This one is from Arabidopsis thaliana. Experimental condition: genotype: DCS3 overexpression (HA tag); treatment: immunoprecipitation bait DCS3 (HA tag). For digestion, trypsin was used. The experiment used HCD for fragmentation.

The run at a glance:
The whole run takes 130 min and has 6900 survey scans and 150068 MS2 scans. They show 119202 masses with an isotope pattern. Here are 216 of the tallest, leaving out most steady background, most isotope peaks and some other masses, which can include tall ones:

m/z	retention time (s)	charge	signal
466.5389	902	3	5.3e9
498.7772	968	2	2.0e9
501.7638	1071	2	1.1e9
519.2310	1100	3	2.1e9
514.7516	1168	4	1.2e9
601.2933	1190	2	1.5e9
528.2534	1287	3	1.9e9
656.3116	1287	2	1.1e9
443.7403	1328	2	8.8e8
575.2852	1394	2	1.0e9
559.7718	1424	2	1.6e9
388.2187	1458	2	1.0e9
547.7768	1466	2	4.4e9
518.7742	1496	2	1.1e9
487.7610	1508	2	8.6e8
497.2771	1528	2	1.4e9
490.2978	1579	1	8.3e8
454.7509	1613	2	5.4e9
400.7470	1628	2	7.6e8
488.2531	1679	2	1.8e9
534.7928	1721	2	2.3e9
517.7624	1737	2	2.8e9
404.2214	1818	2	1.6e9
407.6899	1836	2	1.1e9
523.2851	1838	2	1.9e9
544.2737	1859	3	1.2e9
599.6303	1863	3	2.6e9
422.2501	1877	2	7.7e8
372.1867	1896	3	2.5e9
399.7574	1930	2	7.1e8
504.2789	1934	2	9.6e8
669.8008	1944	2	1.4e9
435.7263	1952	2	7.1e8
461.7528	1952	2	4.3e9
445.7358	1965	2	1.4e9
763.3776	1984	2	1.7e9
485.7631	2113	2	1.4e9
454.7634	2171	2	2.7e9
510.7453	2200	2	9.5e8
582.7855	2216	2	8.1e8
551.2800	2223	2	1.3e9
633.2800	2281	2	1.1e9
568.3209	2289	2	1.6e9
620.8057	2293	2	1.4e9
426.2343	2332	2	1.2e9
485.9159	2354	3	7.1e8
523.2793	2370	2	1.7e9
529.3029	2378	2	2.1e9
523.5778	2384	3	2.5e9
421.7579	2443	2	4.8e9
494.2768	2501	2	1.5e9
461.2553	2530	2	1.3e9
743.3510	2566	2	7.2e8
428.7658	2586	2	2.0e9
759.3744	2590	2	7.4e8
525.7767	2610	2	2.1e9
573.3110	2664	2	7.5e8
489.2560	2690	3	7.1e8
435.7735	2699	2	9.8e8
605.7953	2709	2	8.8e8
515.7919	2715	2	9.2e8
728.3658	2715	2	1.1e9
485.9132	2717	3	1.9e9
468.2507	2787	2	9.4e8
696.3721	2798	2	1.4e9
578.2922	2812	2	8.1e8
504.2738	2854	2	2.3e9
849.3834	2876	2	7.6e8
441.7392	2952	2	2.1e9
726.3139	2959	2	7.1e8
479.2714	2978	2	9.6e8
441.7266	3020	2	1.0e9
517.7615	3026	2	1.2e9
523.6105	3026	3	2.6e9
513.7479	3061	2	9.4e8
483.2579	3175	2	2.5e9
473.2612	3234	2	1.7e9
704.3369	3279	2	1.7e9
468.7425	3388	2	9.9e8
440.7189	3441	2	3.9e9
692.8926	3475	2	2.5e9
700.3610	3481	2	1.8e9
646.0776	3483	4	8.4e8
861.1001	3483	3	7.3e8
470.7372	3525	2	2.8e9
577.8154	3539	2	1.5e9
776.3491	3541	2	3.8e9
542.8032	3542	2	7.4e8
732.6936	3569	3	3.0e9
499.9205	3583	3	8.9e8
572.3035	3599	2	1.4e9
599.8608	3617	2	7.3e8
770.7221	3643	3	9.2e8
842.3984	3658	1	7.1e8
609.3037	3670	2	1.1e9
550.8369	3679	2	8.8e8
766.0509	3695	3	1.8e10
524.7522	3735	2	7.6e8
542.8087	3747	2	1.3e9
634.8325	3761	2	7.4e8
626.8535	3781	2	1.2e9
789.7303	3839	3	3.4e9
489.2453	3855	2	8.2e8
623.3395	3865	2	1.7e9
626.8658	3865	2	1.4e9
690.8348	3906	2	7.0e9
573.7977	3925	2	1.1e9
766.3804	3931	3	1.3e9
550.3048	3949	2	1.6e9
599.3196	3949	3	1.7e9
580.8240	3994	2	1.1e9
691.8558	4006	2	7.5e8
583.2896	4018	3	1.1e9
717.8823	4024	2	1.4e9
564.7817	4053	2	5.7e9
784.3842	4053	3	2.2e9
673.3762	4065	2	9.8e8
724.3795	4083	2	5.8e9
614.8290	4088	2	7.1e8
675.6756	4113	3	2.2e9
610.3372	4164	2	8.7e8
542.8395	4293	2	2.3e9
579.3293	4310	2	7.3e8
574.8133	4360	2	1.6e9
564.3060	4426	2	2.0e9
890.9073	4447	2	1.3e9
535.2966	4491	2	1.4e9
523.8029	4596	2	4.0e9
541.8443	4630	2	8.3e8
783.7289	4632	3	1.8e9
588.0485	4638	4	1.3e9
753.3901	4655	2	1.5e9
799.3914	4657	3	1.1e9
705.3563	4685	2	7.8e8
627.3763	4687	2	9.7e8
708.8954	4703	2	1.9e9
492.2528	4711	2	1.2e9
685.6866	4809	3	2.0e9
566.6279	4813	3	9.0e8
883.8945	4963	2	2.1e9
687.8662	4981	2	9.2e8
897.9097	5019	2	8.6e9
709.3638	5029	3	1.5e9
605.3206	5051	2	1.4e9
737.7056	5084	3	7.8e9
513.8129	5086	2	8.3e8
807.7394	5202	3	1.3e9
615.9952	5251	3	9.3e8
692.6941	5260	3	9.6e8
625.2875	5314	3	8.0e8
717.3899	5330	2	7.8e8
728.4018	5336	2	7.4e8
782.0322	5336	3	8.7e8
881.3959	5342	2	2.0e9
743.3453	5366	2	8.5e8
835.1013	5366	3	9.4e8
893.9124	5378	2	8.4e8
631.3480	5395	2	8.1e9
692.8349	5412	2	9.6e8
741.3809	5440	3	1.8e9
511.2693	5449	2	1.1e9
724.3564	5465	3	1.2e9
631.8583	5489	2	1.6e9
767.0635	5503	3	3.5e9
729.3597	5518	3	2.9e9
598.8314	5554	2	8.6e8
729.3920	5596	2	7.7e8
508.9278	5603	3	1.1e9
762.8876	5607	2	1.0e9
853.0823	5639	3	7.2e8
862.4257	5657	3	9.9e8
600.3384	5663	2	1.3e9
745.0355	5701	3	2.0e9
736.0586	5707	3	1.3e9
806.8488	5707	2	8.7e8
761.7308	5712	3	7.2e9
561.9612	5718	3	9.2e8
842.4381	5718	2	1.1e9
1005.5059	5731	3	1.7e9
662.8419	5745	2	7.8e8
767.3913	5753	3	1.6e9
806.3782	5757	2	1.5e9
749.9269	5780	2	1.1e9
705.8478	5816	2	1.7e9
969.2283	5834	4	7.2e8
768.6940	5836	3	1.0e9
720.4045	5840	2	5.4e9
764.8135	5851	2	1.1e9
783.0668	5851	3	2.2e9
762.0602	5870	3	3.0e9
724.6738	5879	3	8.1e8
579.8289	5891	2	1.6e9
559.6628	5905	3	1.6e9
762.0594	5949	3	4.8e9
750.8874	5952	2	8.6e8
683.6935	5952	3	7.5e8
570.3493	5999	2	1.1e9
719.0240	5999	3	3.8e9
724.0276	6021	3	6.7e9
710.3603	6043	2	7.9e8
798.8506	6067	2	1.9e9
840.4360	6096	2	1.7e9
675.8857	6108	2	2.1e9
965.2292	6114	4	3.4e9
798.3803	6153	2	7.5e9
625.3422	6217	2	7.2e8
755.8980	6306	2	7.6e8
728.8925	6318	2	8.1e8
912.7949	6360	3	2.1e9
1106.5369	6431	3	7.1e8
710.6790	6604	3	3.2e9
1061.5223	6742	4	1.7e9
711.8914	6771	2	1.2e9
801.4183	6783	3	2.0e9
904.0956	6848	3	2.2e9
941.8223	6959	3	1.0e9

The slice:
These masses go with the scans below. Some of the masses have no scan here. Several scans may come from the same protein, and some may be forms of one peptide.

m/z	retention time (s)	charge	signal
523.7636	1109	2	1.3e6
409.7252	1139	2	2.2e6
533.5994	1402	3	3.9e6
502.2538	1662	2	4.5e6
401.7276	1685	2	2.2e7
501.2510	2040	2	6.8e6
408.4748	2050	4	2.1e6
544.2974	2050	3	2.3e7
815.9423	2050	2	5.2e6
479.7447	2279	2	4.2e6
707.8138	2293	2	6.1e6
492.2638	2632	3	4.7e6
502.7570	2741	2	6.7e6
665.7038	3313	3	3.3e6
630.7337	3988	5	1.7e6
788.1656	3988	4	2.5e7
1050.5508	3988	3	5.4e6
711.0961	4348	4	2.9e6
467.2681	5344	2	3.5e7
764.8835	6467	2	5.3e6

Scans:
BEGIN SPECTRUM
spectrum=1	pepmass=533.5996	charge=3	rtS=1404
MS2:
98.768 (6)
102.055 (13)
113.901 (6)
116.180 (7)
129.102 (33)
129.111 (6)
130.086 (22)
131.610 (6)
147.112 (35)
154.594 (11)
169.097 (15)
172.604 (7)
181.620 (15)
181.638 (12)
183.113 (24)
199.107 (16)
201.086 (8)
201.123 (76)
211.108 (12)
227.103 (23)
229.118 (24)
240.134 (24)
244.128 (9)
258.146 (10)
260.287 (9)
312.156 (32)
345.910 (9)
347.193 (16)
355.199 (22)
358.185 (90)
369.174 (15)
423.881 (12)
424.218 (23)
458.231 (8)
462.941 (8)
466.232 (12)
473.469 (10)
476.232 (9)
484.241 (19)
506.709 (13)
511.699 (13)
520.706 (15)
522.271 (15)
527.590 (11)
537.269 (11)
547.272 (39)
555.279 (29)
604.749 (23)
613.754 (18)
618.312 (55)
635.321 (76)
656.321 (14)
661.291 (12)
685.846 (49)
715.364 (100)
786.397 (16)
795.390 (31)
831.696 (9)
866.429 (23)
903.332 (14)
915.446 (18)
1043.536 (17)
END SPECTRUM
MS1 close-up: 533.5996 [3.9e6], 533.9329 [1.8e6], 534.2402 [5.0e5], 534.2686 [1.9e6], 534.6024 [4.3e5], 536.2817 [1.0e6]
Fragment annotation:
147.112	y1 +K
347.193	y3 +AE
476.232	y4 +E
547.272	y5 +A
618.312	y6 +A
715.364	y7 +P
358.185	y7^2+
786.397	y8 +A
915.446	y9 +E
458.231	y9^2+
1043.536	y10 +K
522.271	y10^2+
635.321	y12^2+ +PE
423.881	y12^3+
685.846	y13^2+ +T
229.118	b2 +EV
129.102	y1-18
130.086	y1-17
258.146	y2-18
211.108	b2-18
312.156	b3-18
795.390	b7-18
866.429	b8-18
102.055	a1
201.123	a2
527.590	prec-18^3+
169.097	int AP
199.107	int TP
201.086	int EA
227.103	int PE
240.134	int APA
355.199	int PEK
369.174	int EAPA
484.241	int PEKE
555.279	int PEKEA
Interpretation: EVTPEKEAPAAEAEK [confident]

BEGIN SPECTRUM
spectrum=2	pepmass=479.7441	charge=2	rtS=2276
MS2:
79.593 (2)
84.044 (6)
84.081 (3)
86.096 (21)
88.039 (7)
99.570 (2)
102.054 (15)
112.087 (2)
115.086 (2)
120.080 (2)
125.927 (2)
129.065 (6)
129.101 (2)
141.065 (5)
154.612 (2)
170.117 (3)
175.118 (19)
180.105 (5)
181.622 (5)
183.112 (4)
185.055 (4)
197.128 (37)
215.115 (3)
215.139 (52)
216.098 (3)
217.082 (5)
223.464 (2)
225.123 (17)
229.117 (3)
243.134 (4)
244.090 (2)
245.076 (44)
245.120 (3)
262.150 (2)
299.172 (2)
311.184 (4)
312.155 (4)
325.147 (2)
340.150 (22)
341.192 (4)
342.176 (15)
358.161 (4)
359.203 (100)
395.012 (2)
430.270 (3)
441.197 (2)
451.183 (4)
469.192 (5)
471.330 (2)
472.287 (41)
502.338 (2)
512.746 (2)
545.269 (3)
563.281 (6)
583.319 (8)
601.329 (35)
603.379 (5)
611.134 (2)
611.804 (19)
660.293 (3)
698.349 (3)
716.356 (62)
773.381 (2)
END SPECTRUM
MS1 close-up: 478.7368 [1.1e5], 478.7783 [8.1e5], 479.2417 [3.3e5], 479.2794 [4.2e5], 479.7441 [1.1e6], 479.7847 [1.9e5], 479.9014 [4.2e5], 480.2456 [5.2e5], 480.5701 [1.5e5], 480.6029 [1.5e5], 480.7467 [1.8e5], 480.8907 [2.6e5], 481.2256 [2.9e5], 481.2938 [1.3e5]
Fragment annotation:
175.118	y1 +R
262.150	y2 +S
359.203	y3 +P
472.287	y4 +L
601.329	y5 +E
716.356	y6 +D
243.134	b2 +EL
358.161	b3 +D
341.192	y3-18
342.176	y3-17
583.319	y5-18
698.349	y6-18
225.123	b2-18
340.150	b3-18
469.192	b4-18
102.054	a1
215.139	a2
217.082	int DE-28
229.117	int LD
245.076	int DE
84.044	immonium E-18
86.096	immonium L/I
88.039	immonium D
112.087	immonium R-17
Interpretation: ELDELPSR [confident]

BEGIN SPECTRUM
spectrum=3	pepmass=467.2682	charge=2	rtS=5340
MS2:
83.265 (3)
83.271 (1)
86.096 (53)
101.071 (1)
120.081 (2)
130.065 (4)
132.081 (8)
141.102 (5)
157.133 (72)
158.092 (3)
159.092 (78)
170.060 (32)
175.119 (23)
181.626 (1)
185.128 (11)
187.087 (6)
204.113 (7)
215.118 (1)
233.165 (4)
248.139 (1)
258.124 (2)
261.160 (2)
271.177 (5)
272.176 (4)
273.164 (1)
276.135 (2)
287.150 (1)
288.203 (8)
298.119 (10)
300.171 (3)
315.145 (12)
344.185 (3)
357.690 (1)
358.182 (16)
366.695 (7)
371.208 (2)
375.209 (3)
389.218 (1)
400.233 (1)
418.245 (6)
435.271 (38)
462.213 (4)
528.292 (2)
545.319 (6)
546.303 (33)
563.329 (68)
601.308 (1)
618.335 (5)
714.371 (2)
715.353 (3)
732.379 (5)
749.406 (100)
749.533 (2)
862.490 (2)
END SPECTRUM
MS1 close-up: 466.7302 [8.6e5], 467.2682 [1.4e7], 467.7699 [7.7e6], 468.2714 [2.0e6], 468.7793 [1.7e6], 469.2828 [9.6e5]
Fragment annotation:
175.119	y1 +R
288.203	y2 +I
435.271	y3 +F
563.329	y4 +Q
749.406	y5 +W
375.209	y5^2+
862.490	y6 +L
185.128	b2 +AL
371.208	b3 +W
158.092	y1-17
271.177	y2-17
418.245	y3-17
545.319	y4-18
546.303	y4-17
732.379	y5-17
366.695	y5-17^2+
157.133	a2
233.165	int FI-28
248.139	int QF-28
261.160	int FI
272.176	int LW-28
276.135	int QF
287.150	int WQ-28
300.171	int LW
315.145	int WQ
389.218	int QFI
462.213	int WQF
86.096	immonium L/I
101.071	immonium Q
120.081	immonium F
159.092	immonium W
Interpretation: ALWQFIR [confident]

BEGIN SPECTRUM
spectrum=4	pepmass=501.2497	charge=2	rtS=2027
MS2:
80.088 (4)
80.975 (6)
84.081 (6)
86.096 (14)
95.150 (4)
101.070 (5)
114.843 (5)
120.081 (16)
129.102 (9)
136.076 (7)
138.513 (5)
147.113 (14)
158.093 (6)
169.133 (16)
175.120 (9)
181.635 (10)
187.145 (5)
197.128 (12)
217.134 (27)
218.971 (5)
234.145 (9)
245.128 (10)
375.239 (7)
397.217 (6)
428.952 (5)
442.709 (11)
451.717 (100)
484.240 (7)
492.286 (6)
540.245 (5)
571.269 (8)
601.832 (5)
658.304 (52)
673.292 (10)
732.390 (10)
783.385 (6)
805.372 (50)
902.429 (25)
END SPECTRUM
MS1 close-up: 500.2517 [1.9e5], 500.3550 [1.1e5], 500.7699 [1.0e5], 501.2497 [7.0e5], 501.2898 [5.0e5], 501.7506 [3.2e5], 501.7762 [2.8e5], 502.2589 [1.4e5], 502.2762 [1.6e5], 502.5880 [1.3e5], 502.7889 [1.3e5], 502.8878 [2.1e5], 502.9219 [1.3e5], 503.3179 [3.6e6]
Fragment annotation:
147.113	y1 +K
234.145	y2 +S
484.240	y4 +SY
571.269	y5 +S
658.304	y6 +S
805.372	y7 +F
902.429	y8 +P
451.717	y8^2+
197.128	b2 +VP
129.102	y1-18
442.709	y8-18^2+
169.133	a2
217.134	int PF-28
245.128	int PF
84.081	immonium K-17
120.081	immonium F
136.076	immonium Y
Interpretation: VPFSSSYSK [confident]

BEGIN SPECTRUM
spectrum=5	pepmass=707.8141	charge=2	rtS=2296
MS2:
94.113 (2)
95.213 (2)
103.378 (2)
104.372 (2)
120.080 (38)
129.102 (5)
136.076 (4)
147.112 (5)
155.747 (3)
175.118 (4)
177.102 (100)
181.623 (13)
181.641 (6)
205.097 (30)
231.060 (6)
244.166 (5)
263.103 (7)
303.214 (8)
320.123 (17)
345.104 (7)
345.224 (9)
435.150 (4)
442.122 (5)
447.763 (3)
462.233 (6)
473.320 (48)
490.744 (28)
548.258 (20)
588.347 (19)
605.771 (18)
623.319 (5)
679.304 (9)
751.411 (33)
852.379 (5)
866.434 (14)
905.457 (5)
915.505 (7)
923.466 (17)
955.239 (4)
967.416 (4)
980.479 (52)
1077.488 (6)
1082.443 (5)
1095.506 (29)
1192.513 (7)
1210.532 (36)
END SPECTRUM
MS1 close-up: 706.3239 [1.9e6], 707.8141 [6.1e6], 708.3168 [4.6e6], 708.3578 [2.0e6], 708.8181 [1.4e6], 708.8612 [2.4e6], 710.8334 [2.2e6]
Fragment annotation:
147.112	y1 +K
303.214	y2 +R
473.320	y4 +GI
588.347	y5 +D
751.411	y6 +Y
866.434	y7 +D
923.466	y8 +G
462.233	y8^2+
980.479	y9 +G
490.744	y9^2+
1095.506	y10 +D
548.258	y10^2+
1210.532	y11 +D
605.771	y11^2+
679.304	y12^2+ +F
205.097	b2 +GF
320.123	b3 +D
435.150	b4 +D
129.102	y1-18
1077.488	y10-18
1192.513	y11-18
177.102	a2
231.060	int DD
263.103	int FD
345.104	int DDGG
120.080	immonium F
136.076	immonium Y
Interpretation: GFDDGGDYDGIRK [confident]

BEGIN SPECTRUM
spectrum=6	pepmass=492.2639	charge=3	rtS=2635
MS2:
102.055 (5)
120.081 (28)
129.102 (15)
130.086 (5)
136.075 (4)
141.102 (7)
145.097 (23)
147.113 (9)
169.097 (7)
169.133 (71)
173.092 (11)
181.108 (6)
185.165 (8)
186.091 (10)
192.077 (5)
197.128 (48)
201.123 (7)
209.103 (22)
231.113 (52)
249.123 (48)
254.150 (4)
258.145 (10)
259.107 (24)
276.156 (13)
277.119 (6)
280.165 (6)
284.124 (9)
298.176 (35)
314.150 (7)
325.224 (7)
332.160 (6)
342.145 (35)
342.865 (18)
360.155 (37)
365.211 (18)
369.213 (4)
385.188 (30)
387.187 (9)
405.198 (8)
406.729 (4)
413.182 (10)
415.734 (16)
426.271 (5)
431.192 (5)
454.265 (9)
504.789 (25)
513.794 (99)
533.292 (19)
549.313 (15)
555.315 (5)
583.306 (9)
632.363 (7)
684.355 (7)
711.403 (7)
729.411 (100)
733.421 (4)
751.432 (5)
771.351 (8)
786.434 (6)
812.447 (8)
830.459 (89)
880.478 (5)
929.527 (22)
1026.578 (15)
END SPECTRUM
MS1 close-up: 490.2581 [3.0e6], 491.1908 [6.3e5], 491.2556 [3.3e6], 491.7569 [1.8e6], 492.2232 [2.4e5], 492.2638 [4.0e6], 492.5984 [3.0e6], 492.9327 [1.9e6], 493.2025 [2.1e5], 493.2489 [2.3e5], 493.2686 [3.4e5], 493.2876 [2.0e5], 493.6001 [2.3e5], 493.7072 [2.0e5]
Fragment annotation:
147.113	y1 +K
276.156	y2 +E
405.198	y3 +E
533.292	y4 +K
632.363	y5 +V
729.411	y6 +P
365.211	y6^2+
830.459	y7 +T
415.734	y7^2+
929.527	y8 +V
1026.578	y9 +P
513.794	y9^2+
549.313	y10^2+ +A
277.119	b2 +EF
129.102	y1-18
130.086	y1-17
258.145	y2-18
387.187	y3-18
711.403	y6-18
812.447	y7-18
406.729	y7-18^2+
504.789	y9-18^2+
259.107	b2-18
360.155	b3-18
431.192	b4-18
102.055	a1
249.123	a2
141.102	int AP-28
145.097	int TA-28
169.097	int AP
169.133	int PV-28
173.092	int TA
197.128	int PV
201.123	int VT
280.165	int PVT-18
298.176	int PVT
325.224	int PVK
369.213	int TAPV
426.271	int TPVK
454.265	int PVKE
583.306	int PVKEE
120.081	immonium F
Interpretation: EFTAPVTPVKEEK [confident]

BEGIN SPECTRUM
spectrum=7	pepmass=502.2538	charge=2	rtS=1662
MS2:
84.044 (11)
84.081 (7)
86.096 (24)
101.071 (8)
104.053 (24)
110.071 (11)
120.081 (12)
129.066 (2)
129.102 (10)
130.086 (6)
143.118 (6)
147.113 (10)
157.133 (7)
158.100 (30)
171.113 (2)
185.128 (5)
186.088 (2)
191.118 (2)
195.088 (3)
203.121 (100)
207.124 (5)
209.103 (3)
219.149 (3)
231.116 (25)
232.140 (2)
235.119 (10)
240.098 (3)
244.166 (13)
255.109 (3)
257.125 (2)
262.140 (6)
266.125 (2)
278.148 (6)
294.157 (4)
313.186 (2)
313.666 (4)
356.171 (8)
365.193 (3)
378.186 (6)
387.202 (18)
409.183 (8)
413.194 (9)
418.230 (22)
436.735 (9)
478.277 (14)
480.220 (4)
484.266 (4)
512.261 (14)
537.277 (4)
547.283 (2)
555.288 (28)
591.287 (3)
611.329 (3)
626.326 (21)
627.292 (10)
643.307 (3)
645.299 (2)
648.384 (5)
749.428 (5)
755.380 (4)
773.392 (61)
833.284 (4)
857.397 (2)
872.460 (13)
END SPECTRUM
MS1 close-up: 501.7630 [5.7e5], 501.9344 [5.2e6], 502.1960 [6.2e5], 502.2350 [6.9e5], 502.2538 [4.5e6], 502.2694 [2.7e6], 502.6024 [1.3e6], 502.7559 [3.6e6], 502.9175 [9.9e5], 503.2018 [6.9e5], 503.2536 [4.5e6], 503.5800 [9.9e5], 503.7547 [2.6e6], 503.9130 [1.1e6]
Fragment annotation:
147.113	y1 +K
262.140	y2 +D
418.230	y4 +GV
555.288	y5 +H
278.148	y5^2+
626.326	y6 +A
313.666	y6^2+
773.392	y7 +F
387.202	y7^2+
872.460	y8 +V
436.735	y8^2+
231.116	b2 +MV
378.186	b3 +F
643.307	b6 +AHG
857.397	b8 +VD
129.102	y1-18
130.086	y1-17
537.277	y5-18
755.380	y7-18
203.121	a2
195.088	int HG
209.103	int AH
266.125	int AHG
294.157	int HGV
356.171	int FAH
365.193	int AHGV
409.183	int HGVD
413.194	int FAHG
84.081	immonium K-17
104.053	immonium M
110.071	immonium H
120.081	immonium F
Interpretation: MVFAHGVDK [confident]

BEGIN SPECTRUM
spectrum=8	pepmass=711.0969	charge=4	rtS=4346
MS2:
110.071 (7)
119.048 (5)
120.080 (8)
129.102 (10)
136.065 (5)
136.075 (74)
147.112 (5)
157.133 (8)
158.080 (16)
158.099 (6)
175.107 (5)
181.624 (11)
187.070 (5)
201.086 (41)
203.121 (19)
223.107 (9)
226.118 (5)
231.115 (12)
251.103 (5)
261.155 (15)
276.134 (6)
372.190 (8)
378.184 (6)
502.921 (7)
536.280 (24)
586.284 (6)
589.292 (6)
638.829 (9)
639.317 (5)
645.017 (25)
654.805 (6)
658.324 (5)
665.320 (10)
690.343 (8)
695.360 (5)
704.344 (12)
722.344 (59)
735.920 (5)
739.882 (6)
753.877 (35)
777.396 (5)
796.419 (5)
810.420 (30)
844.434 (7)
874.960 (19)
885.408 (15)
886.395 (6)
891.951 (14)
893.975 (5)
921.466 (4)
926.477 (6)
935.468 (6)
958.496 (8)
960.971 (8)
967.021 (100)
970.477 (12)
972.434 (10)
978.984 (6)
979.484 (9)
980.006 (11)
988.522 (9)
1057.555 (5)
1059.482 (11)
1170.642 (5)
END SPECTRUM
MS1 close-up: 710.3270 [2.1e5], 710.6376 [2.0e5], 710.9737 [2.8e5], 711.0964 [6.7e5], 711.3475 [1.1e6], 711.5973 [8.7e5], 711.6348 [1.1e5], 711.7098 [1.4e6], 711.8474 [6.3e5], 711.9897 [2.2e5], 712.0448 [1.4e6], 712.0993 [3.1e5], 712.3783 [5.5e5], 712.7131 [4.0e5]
Relative to scan 7, the neutral mass is about 1837.87 Da heavier. The peaks in common include that scan's b2, b3 and y1.
Fragment annotation:
147.112	y1 +K
261.155	y2 +N
536.280	y4 +FQ
665.320	y5 +E
722.344	y6 +G
885.408	y7 +Y
972.434	y8 +S
231.115	b2 +MV
378.184	b3 +F
586.284	b5 +AH
654.805	b12^2+
704.344	b13^2+ +V
753.877	b14^2+ +V
502.921	b14^3+
810.420	b15^2+ +I
891.951	b16^2+ +Y
935.468	b17^2+ +S
978.984	b18^2+ +S
129.102	y1-18
970.477	b18-17^2+
203.121	a2
187.070	int EG
223.107	int YS-28
251.103	int YS
276.134	int FQ
110.071	immonium H
120.080	immonium F
136.075	immonium Y
979.484	b18^2+ iso1
Interpretation: MVFAHGVDKEGHVVIYSSYGEFQNK [confident]

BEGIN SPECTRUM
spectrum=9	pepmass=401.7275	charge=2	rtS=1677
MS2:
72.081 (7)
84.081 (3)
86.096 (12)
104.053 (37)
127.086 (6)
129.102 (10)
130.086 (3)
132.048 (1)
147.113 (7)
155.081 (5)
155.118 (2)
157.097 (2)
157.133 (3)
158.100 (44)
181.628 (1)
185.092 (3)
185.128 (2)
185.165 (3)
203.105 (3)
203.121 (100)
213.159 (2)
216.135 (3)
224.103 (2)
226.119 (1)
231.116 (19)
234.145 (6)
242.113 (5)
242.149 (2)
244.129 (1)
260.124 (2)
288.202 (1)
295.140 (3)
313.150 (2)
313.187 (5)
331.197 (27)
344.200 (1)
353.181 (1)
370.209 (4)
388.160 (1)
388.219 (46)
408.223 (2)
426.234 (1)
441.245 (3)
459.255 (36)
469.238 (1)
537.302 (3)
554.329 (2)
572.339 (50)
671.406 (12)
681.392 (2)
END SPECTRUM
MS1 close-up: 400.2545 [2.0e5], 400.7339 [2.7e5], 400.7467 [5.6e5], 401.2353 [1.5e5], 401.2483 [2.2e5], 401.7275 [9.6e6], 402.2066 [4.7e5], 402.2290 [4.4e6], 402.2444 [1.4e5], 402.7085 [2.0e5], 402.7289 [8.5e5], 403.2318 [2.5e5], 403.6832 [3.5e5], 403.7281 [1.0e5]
Fragment annotation:
147.113	y1 +K
234.145	y2 +S
331.197	y3 +P
388.219	y4 +G
459.255	y5 +A
572.339	y6 +L
671.406	y7 +V
231.116	b2 +MV
344.200	b3 +L
129.102	y1-18
130.086	y1-17
216.135	y2-18
313.187	y3-18
370.209	y4-18
441.245	y5-18
554.329	y6-18
203.121	a2
127.086	int GP-28
155.081	int GP
157.097	int PS-28
157.133	int LA-28
185.092	int PS
185.128	int LA
185.165	int VL-28
213.159	int VL
224.103	int GPS-18
226.119	int AGP
242.113	int GPS
242.149	int LAG
313.150	int AGPS
72.081	immonium V
84.081	immonium K-17
86.096	immonium L/I
104.053	immonium M
Interpretation: MVLAGPSK [confident]

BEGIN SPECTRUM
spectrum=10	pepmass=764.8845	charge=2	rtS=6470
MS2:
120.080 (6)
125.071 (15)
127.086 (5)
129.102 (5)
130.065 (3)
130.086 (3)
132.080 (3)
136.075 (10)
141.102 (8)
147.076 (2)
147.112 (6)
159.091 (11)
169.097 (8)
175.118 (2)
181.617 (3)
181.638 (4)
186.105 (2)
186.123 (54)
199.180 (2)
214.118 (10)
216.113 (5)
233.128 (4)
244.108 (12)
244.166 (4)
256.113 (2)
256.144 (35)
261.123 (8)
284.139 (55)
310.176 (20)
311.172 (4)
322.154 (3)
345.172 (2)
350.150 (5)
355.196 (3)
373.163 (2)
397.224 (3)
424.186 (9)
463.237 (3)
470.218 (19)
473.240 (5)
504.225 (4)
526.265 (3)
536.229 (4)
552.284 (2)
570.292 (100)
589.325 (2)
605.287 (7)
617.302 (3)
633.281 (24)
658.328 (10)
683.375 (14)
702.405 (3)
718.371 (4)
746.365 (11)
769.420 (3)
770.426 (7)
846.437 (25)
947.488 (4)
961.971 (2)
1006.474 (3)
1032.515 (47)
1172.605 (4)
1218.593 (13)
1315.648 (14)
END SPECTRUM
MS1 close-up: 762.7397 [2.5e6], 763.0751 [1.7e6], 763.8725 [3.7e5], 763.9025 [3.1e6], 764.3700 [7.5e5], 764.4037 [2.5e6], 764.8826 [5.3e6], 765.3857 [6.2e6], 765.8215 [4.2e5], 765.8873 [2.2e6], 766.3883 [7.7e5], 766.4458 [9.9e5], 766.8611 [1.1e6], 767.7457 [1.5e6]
Fragment annotation:
147.112	y1 +K
310.176	y2 +Y
473.240	y3 +Y
570.292	y4 +P
683.375	y5 +I
846.437	y6 +Y
1032.515	y7 +W
1218.593	y8 +W
1315.648	y9 +P
658.328	y9^2+
214.118	b2 +NV
311.172	b3 +P
129.102	y1-18
130.086	y1-17
552.284	y4-18
186.123	a2
233.128	int PY-28
256.144	int PW-28
261.123	int PY
284.139	int PW
322.154	int WY-28
345.172	int WW-28
350.150	int WY
373.163	int WW
424.186	int PYY
470.218	int PWW
536.229	int WWY
633.281	int PWWY
746.365	int PWWYI
136.075	immonium Y
159.091	immonium W
Interpretation: NVPWWYIPYYK [confident]

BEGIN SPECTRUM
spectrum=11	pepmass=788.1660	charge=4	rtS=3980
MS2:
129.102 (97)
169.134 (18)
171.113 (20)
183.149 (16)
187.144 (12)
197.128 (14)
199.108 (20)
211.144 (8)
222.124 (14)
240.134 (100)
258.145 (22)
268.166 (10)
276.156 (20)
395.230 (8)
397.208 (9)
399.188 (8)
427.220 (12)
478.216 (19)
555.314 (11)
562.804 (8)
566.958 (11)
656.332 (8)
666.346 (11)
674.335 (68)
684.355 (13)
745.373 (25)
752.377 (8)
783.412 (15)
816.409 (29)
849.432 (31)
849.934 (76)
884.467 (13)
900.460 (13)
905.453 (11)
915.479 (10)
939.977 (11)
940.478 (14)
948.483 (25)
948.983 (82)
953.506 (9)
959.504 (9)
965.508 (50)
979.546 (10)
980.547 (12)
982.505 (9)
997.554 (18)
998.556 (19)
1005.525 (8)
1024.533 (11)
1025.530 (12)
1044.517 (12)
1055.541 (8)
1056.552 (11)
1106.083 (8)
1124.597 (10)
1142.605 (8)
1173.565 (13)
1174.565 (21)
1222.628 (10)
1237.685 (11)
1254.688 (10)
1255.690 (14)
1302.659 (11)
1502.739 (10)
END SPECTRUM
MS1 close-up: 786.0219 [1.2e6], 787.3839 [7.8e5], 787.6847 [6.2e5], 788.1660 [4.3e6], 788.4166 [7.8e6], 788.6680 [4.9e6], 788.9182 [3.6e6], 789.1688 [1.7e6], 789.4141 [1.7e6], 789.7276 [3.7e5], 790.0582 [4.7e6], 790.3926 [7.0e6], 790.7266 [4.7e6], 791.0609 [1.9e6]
Fragment annotation:
276.156	y2 +EK
478.216	y4 +SD
674.335	y6 +PV
745.373	y7 +A
816.409	y8 +A
915.479	y9 +V
1044.517	y10 +E
1173.565	y11 +E
849.432	y16^2+
948.483	y18^2+ +PT
1055.541	y20^2+ +TI
258.145	b2 +EK
684.355	b6
1254.688	b11
129.102	y1-18
939.977	y18-17^2+
240.134	b2-18
666.346	b6-18
268.166	int PVA
395.230	int PTPV
397.208	int PVAE
399.188	int PVSD
427.220	int PITD
555.314	int PITDK
940.478	y18-17^2+ iso1
1255.690	b11 iso1
Interpretation: EKPITDKEVTIPTPVAEKEEVAAPVSDEK [probable]

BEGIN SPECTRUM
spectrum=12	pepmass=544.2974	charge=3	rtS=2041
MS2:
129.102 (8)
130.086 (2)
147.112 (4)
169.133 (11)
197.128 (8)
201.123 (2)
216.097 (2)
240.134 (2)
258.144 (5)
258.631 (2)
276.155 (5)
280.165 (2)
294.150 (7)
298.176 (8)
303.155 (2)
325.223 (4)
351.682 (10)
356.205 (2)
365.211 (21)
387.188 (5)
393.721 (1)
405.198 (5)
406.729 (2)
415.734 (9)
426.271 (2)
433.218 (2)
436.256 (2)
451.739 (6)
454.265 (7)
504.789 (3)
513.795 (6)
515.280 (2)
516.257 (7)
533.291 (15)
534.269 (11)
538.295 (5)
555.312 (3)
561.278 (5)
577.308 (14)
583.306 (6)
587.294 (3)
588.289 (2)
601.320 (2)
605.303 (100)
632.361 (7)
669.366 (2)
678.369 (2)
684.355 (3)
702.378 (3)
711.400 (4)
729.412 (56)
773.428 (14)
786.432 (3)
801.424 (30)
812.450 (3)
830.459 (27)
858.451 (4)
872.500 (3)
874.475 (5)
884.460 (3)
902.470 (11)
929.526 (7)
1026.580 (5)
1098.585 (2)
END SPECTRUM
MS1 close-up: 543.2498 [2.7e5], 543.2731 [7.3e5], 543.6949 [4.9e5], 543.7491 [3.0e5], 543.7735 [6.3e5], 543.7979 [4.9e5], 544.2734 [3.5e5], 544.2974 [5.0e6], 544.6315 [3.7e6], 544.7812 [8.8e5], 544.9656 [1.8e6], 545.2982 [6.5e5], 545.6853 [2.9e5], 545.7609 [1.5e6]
Compared with scan 6, this peptide measures about 156.10 Da heavier. The peaks in common include that scan's y5, y6, y6^2+, y7, y7^2+, y8, y9 and y9^2+. Moved by the same mass: scan 6's b2 to 433.218 (b3 here).
Fragment annotation:
147.112	y1 +K
276.155	y2 +E
405.198	y3 +E
533.291	y4 +K
632.361	y5 +V
729.412	y6 +P
365.211	y6^2+
830.459	y7 +T
415.734	y7^2+
929.526	y8 +V
1026.580	y9 +P
513.795	y9^2+
433.218	b3 +REF
534.269	b4 +T
605.303	b5 +A
303.155	b5^2+
351.682	b6^2+ +P
801.424	b7 +V
902.470	b8 +T
451.739	b8^2+
1098.585	b10 +PV
678.369	b12^2+ +KE
129.102	y1-18
130.086	y1-17
258.144	y2-18
387.188	y3-18
515.280	y4-18
711.400	y6-18
356.205	y6-18^2+
812.450	y7-18
406.729	y7-18^2+
504.789	y9-18^2+
516.257	b4-18
258.631	b4-18^2+
587.294	b5-18
294.150	b5-18^2+
884.460	b8-18
669.366	b12-18^2+
577.308	a5
773.428	a7
874.475	a8
538.295	prec-18^3+
169.133	int PV-28
197.128	int PV
201.123	int VT
280.165	int PVT-18
298.176	int PVT
325.223	int PVK
426.271	int TPVK
454.265	int PVKE
583.306	int PVKEE
Interpretation: REFTAPVTPVKEEK [confident]

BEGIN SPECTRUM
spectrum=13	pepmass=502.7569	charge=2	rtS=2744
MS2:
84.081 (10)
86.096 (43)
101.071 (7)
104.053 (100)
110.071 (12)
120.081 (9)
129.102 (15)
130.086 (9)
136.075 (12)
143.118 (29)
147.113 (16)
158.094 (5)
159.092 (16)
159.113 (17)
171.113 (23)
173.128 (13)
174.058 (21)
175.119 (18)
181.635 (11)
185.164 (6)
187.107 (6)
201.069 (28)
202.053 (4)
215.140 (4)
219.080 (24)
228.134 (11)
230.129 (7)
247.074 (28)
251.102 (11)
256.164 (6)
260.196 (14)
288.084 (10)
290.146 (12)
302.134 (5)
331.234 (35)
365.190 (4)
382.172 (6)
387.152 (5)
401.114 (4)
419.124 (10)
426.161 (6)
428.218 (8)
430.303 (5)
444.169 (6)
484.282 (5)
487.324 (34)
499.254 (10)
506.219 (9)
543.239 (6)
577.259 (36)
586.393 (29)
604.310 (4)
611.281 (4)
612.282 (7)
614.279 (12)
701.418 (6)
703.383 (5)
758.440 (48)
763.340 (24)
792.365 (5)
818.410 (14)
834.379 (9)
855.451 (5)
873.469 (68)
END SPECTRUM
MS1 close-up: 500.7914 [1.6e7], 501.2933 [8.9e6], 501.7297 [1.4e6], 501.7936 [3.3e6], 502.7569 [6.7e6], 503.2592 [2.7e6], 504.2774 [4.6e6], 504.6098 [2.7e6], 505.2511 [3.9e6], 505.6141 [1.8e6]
Fragment annotation:
147.113	y1 +K
260.196	y2 +L
331.234	y3 +A
430.303	y4 +V
487.324	y5 +G
586.393	y6 +V
701.418	y7 +D
758.440	y8 +G
873.469	y9 +D
247.074	b2 +MD
419.124	b4 +GD
129.102	y1-18
130.086	y1-17
855.451	y9-18
401.114	b4-18
219.080	a2
143.118	int VA-28
171.113	int VA
228.134	int GVA
256.164	int VGV
288.084	int DGD
387.152	int DGDV
84.081	immonium K-17
86.096	immonium L/I
104.053	immonium M
Interpretation: MDGDVGVALK [confident]

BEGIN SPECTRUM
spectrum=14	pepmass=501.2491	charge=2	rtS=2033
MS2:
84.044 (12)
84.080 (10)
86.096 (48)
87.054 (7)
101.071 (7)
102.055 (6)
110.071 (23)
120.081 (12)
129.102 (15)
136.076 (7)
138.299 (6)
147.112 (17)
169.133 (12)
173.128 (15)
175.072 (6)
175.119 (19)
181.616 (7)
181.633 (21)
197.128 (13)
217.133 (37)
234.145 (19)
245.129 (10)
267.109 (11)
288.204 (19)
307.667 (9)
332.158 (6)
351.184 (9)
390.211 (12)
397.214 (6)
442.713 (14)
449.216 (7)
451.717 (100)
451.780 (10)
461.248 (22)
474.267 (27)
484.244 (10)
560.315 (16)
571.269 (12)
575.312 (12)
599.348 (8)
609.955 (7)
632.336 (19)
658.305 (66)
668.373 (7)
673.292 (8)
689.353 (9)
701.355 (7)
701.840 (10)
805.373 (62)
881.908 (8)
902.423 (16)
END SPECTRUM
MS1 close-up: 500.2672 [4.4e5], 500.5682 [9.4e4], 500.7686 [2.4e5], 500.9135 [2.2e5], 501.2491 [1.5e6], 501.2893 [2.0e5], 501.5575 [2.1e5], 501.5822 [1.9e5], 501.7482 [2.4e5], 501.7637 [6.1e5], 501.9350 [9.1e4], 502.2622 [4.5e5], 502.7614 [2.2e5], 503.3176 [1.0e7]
The same precursor as scan 4 and at about the same time. Recurring here: that scan's y1, y2, y4, y5, y6, y7, y8 and y8^2+.
Fragment annotation:
147.112	y1 +K
234.145	y2 +S
397.214	y3 +Y
484.244	y4 +S
571.269	y5 +S
658.305	y6 +S
805.373	y7 +F
902.423	y8 +P
451.717	y8^2+
197.128	b2 +VP
129.102	y1-18
442.713	y8-18^2+
169.133	a2
175.072	int SS
217.133	int PF-28
245.129	int PF
332.158	int PFS
84.080	immonium K-17
120.081	immonium F
136.076	immonium Y
Interpretation: VPFSSSYSK [confident]

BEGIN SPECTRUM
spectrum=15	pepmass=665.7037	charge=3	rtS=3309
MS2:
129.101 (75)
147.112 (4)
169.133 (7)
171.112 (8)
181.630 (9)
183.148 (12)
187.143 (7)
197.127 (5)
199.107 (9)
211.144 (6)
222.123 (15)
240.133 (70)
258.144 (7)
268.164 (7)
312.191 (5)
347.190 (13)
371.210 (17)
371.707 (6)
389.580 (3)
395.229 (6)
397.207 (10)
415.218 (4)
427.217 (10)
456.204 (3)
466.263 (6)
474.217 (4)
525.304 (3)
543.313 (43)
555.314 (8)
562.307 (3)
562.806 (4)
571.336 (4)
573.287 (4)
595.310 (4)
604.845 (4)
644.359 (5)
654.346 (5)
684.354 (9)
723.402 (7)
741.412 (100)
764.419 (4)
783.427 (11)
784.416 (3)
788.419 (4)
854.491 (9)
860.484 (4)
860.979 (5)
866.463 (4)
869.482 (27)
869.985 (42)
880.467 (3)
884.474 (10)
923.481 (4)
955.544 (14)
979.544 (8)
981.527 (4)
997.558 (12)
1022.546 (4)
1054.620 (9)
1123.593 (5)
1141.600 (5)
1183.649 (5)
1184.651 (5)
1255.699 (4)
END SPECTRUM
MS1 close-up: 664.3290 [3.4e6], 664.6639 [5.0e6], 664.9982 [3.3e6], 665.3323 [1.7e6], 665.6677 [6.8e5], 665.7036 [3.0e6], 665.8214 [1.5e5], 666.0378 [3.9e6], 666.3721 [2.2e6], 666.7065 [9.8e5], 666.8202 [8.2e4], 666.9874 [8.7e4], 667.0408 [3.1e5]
Relative to scan 11, the neutral mass is about 1154.55 Da lighter. The peaks in common include that scan's b2 and b6. Shifted by that mass, divided by the ion's charge: scan 11's y18^2+ to 371.210 (y7^2+ here).
Fragment annotation:
147.112	y1 +K
347.190	y3 +AE
543.313	y5 +PV
644.359	y6 +T
741.412	y7 +P
371.210	y7^2+
854.491	y8 +I
955.544	y9 +T
1054.620	y10 +V
1183.649	y11 +E
764.419	y14^2+ +TDK
869.482	y16^2+ +PI
258.144	b2 +EK
684.354	b6
1141.600	b10
860.484	b16^2+
129.101	y1-18
525.304	y5-18
723.402	y7-18
860.979	y16-17^2+
240.133	b2-18
923.481	b8-18
1022.546	b9-18
1123.593	b10-18
562.307	b10-18^2+
169.133	int PV-28
171.112	int VA
183.148	int PI-28
197.127	int PV
199.107	int PT
211.144	int PI
268.164	int PVA
312.191	int PIT
395.229	int PTPV
397.207	int PVAE
427.217	int PITD
466.263	int PTPVA
474.217	int TDKE
555.314	int PITDK
595.310	int PTPVAE
562.806	b10-18^2+ iso1
869.985	y16^2+ iso1
1184.651	y11 iso1
Interpretation: EKPITDKEVTIPTPVAEK [confident]

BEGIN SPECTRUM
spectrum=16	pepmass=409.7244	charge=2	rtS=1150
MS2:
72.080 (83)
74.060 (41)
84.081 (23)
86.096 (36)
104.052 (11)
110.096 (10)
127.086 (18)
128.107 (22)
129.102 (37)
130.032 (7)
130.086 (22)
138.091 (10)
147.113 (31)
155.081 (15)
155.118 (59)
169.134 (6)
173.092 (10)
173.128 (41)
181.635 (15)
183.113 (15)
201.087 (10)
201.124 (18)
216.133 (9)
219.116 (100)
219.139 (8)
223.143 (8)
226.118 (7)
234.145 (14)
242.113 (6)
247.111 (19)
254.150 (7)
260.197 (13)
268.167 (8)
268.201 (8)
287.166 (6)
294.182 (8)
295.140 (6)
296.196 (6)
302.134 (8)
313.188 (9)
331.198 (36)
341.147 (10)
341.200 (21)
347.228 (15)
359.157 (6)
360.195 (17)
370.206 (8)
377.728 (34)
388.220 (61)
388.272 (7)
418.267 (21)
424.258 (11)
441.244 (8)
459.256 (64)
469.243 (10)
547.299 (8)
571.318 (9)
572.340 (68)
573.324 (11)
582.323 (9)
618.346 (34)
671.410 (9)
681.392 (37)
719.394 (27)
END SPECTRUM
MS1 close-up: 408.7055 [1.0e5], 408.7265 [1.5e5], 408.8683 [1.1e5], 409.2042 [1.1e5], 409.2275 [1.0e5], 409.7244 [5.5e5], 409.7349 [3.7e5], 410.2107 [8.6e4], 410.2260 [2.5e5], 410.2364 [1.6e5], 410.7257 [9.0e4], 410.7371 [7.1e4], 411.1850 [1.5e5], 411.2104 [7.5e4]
Compared with scan 9, this peptide measures about 15.99 Da heavier. Shared peaks include scan 9's y1, y2, y3, y4, y5, y6 and y7. Shifted by that mass: scan 9's b2 to 247.111, b3 to 360.195.
Fragment annotation:
147.113	y1 +K
234.145	y2 +S
331.198	y3 +P
388.220	y4 +G
459.256	y5 +A
572.340	y6 +L
671.410	y7 +V
247.111	b2 +M[+15.9949]V
360.195	b3 +L
129.102	y1-18
130.086	y1-17
216.133	y2-18
313.188	y3-18
370.206	y4-18
441.244	y5-18
183.113	b2-64
296.196	b3-64
424.258	b5-64
219.116	a2
377.728	prec-64^2+
127.086	int GP-28
155.081	int GP
226.118	int AGP
242.113	int GPS
72.080	immonium V
84.081	immonium K-17
86.096	immonium L/I
104.052	immonium M
Interpretation: M[+15.9949]VLAGPSK [confident]

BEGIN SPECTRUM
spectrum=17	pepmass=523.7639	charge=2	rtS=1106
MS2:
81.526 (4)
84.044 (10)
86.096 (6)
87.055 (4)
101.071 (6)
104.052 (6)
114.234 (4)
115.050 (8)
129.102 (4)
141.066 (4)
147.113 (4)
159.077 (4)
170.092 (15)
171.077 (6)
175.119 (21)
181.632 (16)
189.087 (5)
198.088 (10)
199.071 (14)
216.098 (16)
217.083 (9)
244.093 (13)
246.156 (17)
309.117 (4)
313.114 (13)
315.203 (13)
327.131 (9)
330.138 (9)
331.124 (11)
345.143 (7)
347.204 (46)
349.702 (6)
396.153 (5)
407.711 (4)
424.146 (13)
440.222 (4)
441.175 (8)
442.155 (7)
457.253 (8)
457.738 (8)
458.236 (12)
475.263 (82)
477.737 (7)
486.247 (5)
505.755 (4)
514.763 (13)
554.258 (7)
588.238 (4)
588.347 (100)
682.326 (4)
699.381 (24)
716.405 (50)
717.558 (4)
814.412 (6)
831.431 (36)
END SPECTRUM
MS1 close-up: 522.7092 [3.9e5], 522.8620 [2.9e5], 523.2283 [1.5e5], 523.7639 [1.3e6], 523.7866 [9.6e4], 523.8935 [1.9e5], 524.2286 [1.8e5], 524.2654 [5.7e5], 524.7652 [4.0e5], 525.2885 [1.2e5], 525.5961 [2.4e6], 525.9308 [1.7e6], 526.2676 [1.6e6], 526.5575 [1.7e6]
Fragment annotation:
175.119	y1 +R
246.156	y2 +A
347.204	y3 +T
475.263	y4 +Q
588.347	y5 +L
716.405	y6 +Q
831.431	y7 +D
115.050	b2 +GG
216.098	b3 +T
331.124	b4 +D
457.253	y4-18
458.236	y4-17
699.381	y6-17
349.702	y6-18^2+
814.412	y7-17
407.711	y7-17^2+
457.738	y8-18^2+
486.247	y9-18^2+
198.088	b3-18
313.114	b4-18
441.175	b5-18
442.155	b5-17
554.258	b6-18
87.055	a2
514.763	prec-18^2+
141.066	int GT-18
159.077	int GT
189.087	int TD-28
199.071	int TD-18
217.083	int TD
244.093	int DQ
327.131	int TDQ-18
345.143	int TDQ
84.044	immonium Q-17
86.096	immonium L/I
101.071	immonium Q
Interpretation: GGTDQLQTAR [confident]

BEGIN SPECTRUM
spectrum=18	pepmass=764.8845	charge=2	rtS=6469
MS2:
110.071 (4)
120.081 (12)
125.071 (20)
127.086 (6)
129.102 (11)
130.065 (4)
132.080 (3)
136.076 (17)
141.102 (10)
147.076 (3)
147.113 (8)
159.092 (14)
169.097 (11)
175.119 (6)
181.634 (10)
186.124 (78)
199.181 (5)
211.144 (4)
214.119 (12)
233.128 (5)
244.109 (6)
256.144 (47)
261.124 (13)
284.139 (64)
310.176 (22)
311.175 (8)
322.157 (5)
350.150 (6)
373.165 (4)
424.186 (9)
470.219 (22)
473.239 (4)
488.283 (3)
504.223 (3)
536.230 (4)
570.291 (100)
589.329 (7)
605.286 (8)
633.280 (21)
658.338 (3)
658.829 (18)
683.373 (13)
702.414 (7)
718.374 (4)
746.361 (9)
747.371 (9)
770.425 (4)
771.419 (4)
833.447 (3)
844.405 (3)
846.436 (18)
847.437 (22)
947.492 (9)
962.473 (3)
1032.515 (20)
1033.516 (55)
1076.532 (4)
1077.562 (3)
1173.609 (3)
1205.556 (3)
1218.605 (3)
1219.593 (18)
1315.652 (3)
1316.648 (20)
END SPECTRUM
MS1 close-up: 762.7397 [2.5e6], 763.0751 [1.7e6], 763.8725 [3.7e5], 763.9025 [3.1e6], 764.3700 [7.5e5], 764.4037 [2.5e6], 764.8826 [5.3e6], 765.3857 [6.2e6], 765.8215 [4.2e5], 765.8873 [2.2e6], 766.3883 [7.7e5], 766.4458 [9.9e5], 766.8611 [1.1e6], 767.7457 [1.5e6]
Same precursor as scan 10 and at about the same time. The peaks in common include that scan's y2, y3, y4, y5, y6, y7, y8 and y9.
Fragment annotation:
147.113	y1 +K
310.176	y2 +Y
473.239	y3 +Y
570.291	y4 +P
683.373	y5 +I
846.436	y6 +Y
1032.515	y7 +W
1218.605	y8 +W
1315.652	y9 +P
214.119	b2 +NV
311.175	b3 +P
1219.593	b9
129.102	y1-18
186.124	a2
424.186	int PYY
470.219	int PWW
536.230	int WWY
633.280	int PWWY
746.361	int PWWYI
136.076	immonium Y
159.092	immonium W
Interpretation: NVPWWYIPYYK [confident]

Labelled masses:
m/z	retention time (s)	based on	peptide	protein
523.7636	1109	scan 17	GGTDQLQTAR	SYP121
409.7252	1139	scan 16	M[+15.9949]VLAGPSK	PATL1
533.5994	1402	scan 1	EVTPEKEAPAAEAEK	PATL1
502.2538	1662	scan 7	MVFAHGVDK	PATL1
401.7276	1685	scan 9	MVLAGPSK	PATL1
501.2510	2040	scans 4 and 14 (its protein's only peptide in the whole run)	VPFSSSYSK	Transmembrane protein (A0A5S9XT29) (rests on one peptide)
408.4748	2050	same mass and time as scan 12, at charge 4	REFTAPVTPVKEEK	PATL1
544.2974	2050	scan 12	REFTAPVTPVKEEK	PATL1
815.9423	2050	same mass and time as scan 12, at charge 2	REFTAPVTPVKEEK	PATL1
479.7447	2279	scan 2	ELDELPSR	GAD1
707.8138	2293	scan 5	GFDDGGDYDGIRK	JAL11
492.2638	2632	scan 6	EFTAPVTPVKEEK	PATL1
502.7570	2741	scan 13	MDGDVGVALK	SYP121
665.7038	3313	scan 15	EKPITDKEVTIPTPVAEK	PATL1
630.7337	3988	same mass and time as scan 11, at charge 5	EKPITDKEVTIPTPVAEKEEVAAPVSDEK	PATL1
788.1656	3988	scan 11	EKPITDKEVTIPTPVAEKEEVAAPVSDEK	PATL1
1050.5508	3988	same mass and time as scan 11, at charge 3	EKPITDKEVTIPTPVAEKEEVAAPVSDEK	PATL1
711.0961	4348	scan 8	MVFAHGVDKEGHVVIYSSYGEFQNK	PATL1
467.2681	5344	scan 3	ALWQFIR	PATL1
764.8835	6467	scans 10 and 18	NVPWWYIPYYK	PATL1 (or a close relative)

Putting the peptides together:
- Scans 1, 3, 6, 7, 8, 9, 10, 11, 12, 15, 16 and 18: 10 peptides of Patellin-1 (PATL1, Q56WK6). These scans cover residues 20-48, 54-68, 111-124, 305-329, 383-389, 410-420 and 435-442 of its 573 residues. 1 of the peptides could also come from a close relative.
- Scans 13 and 17: 2 peptides of Syntaxin-121 (SYP121, Q9ZSD4). These scans cover residues 91-100 and 268-277 of its 346 residues.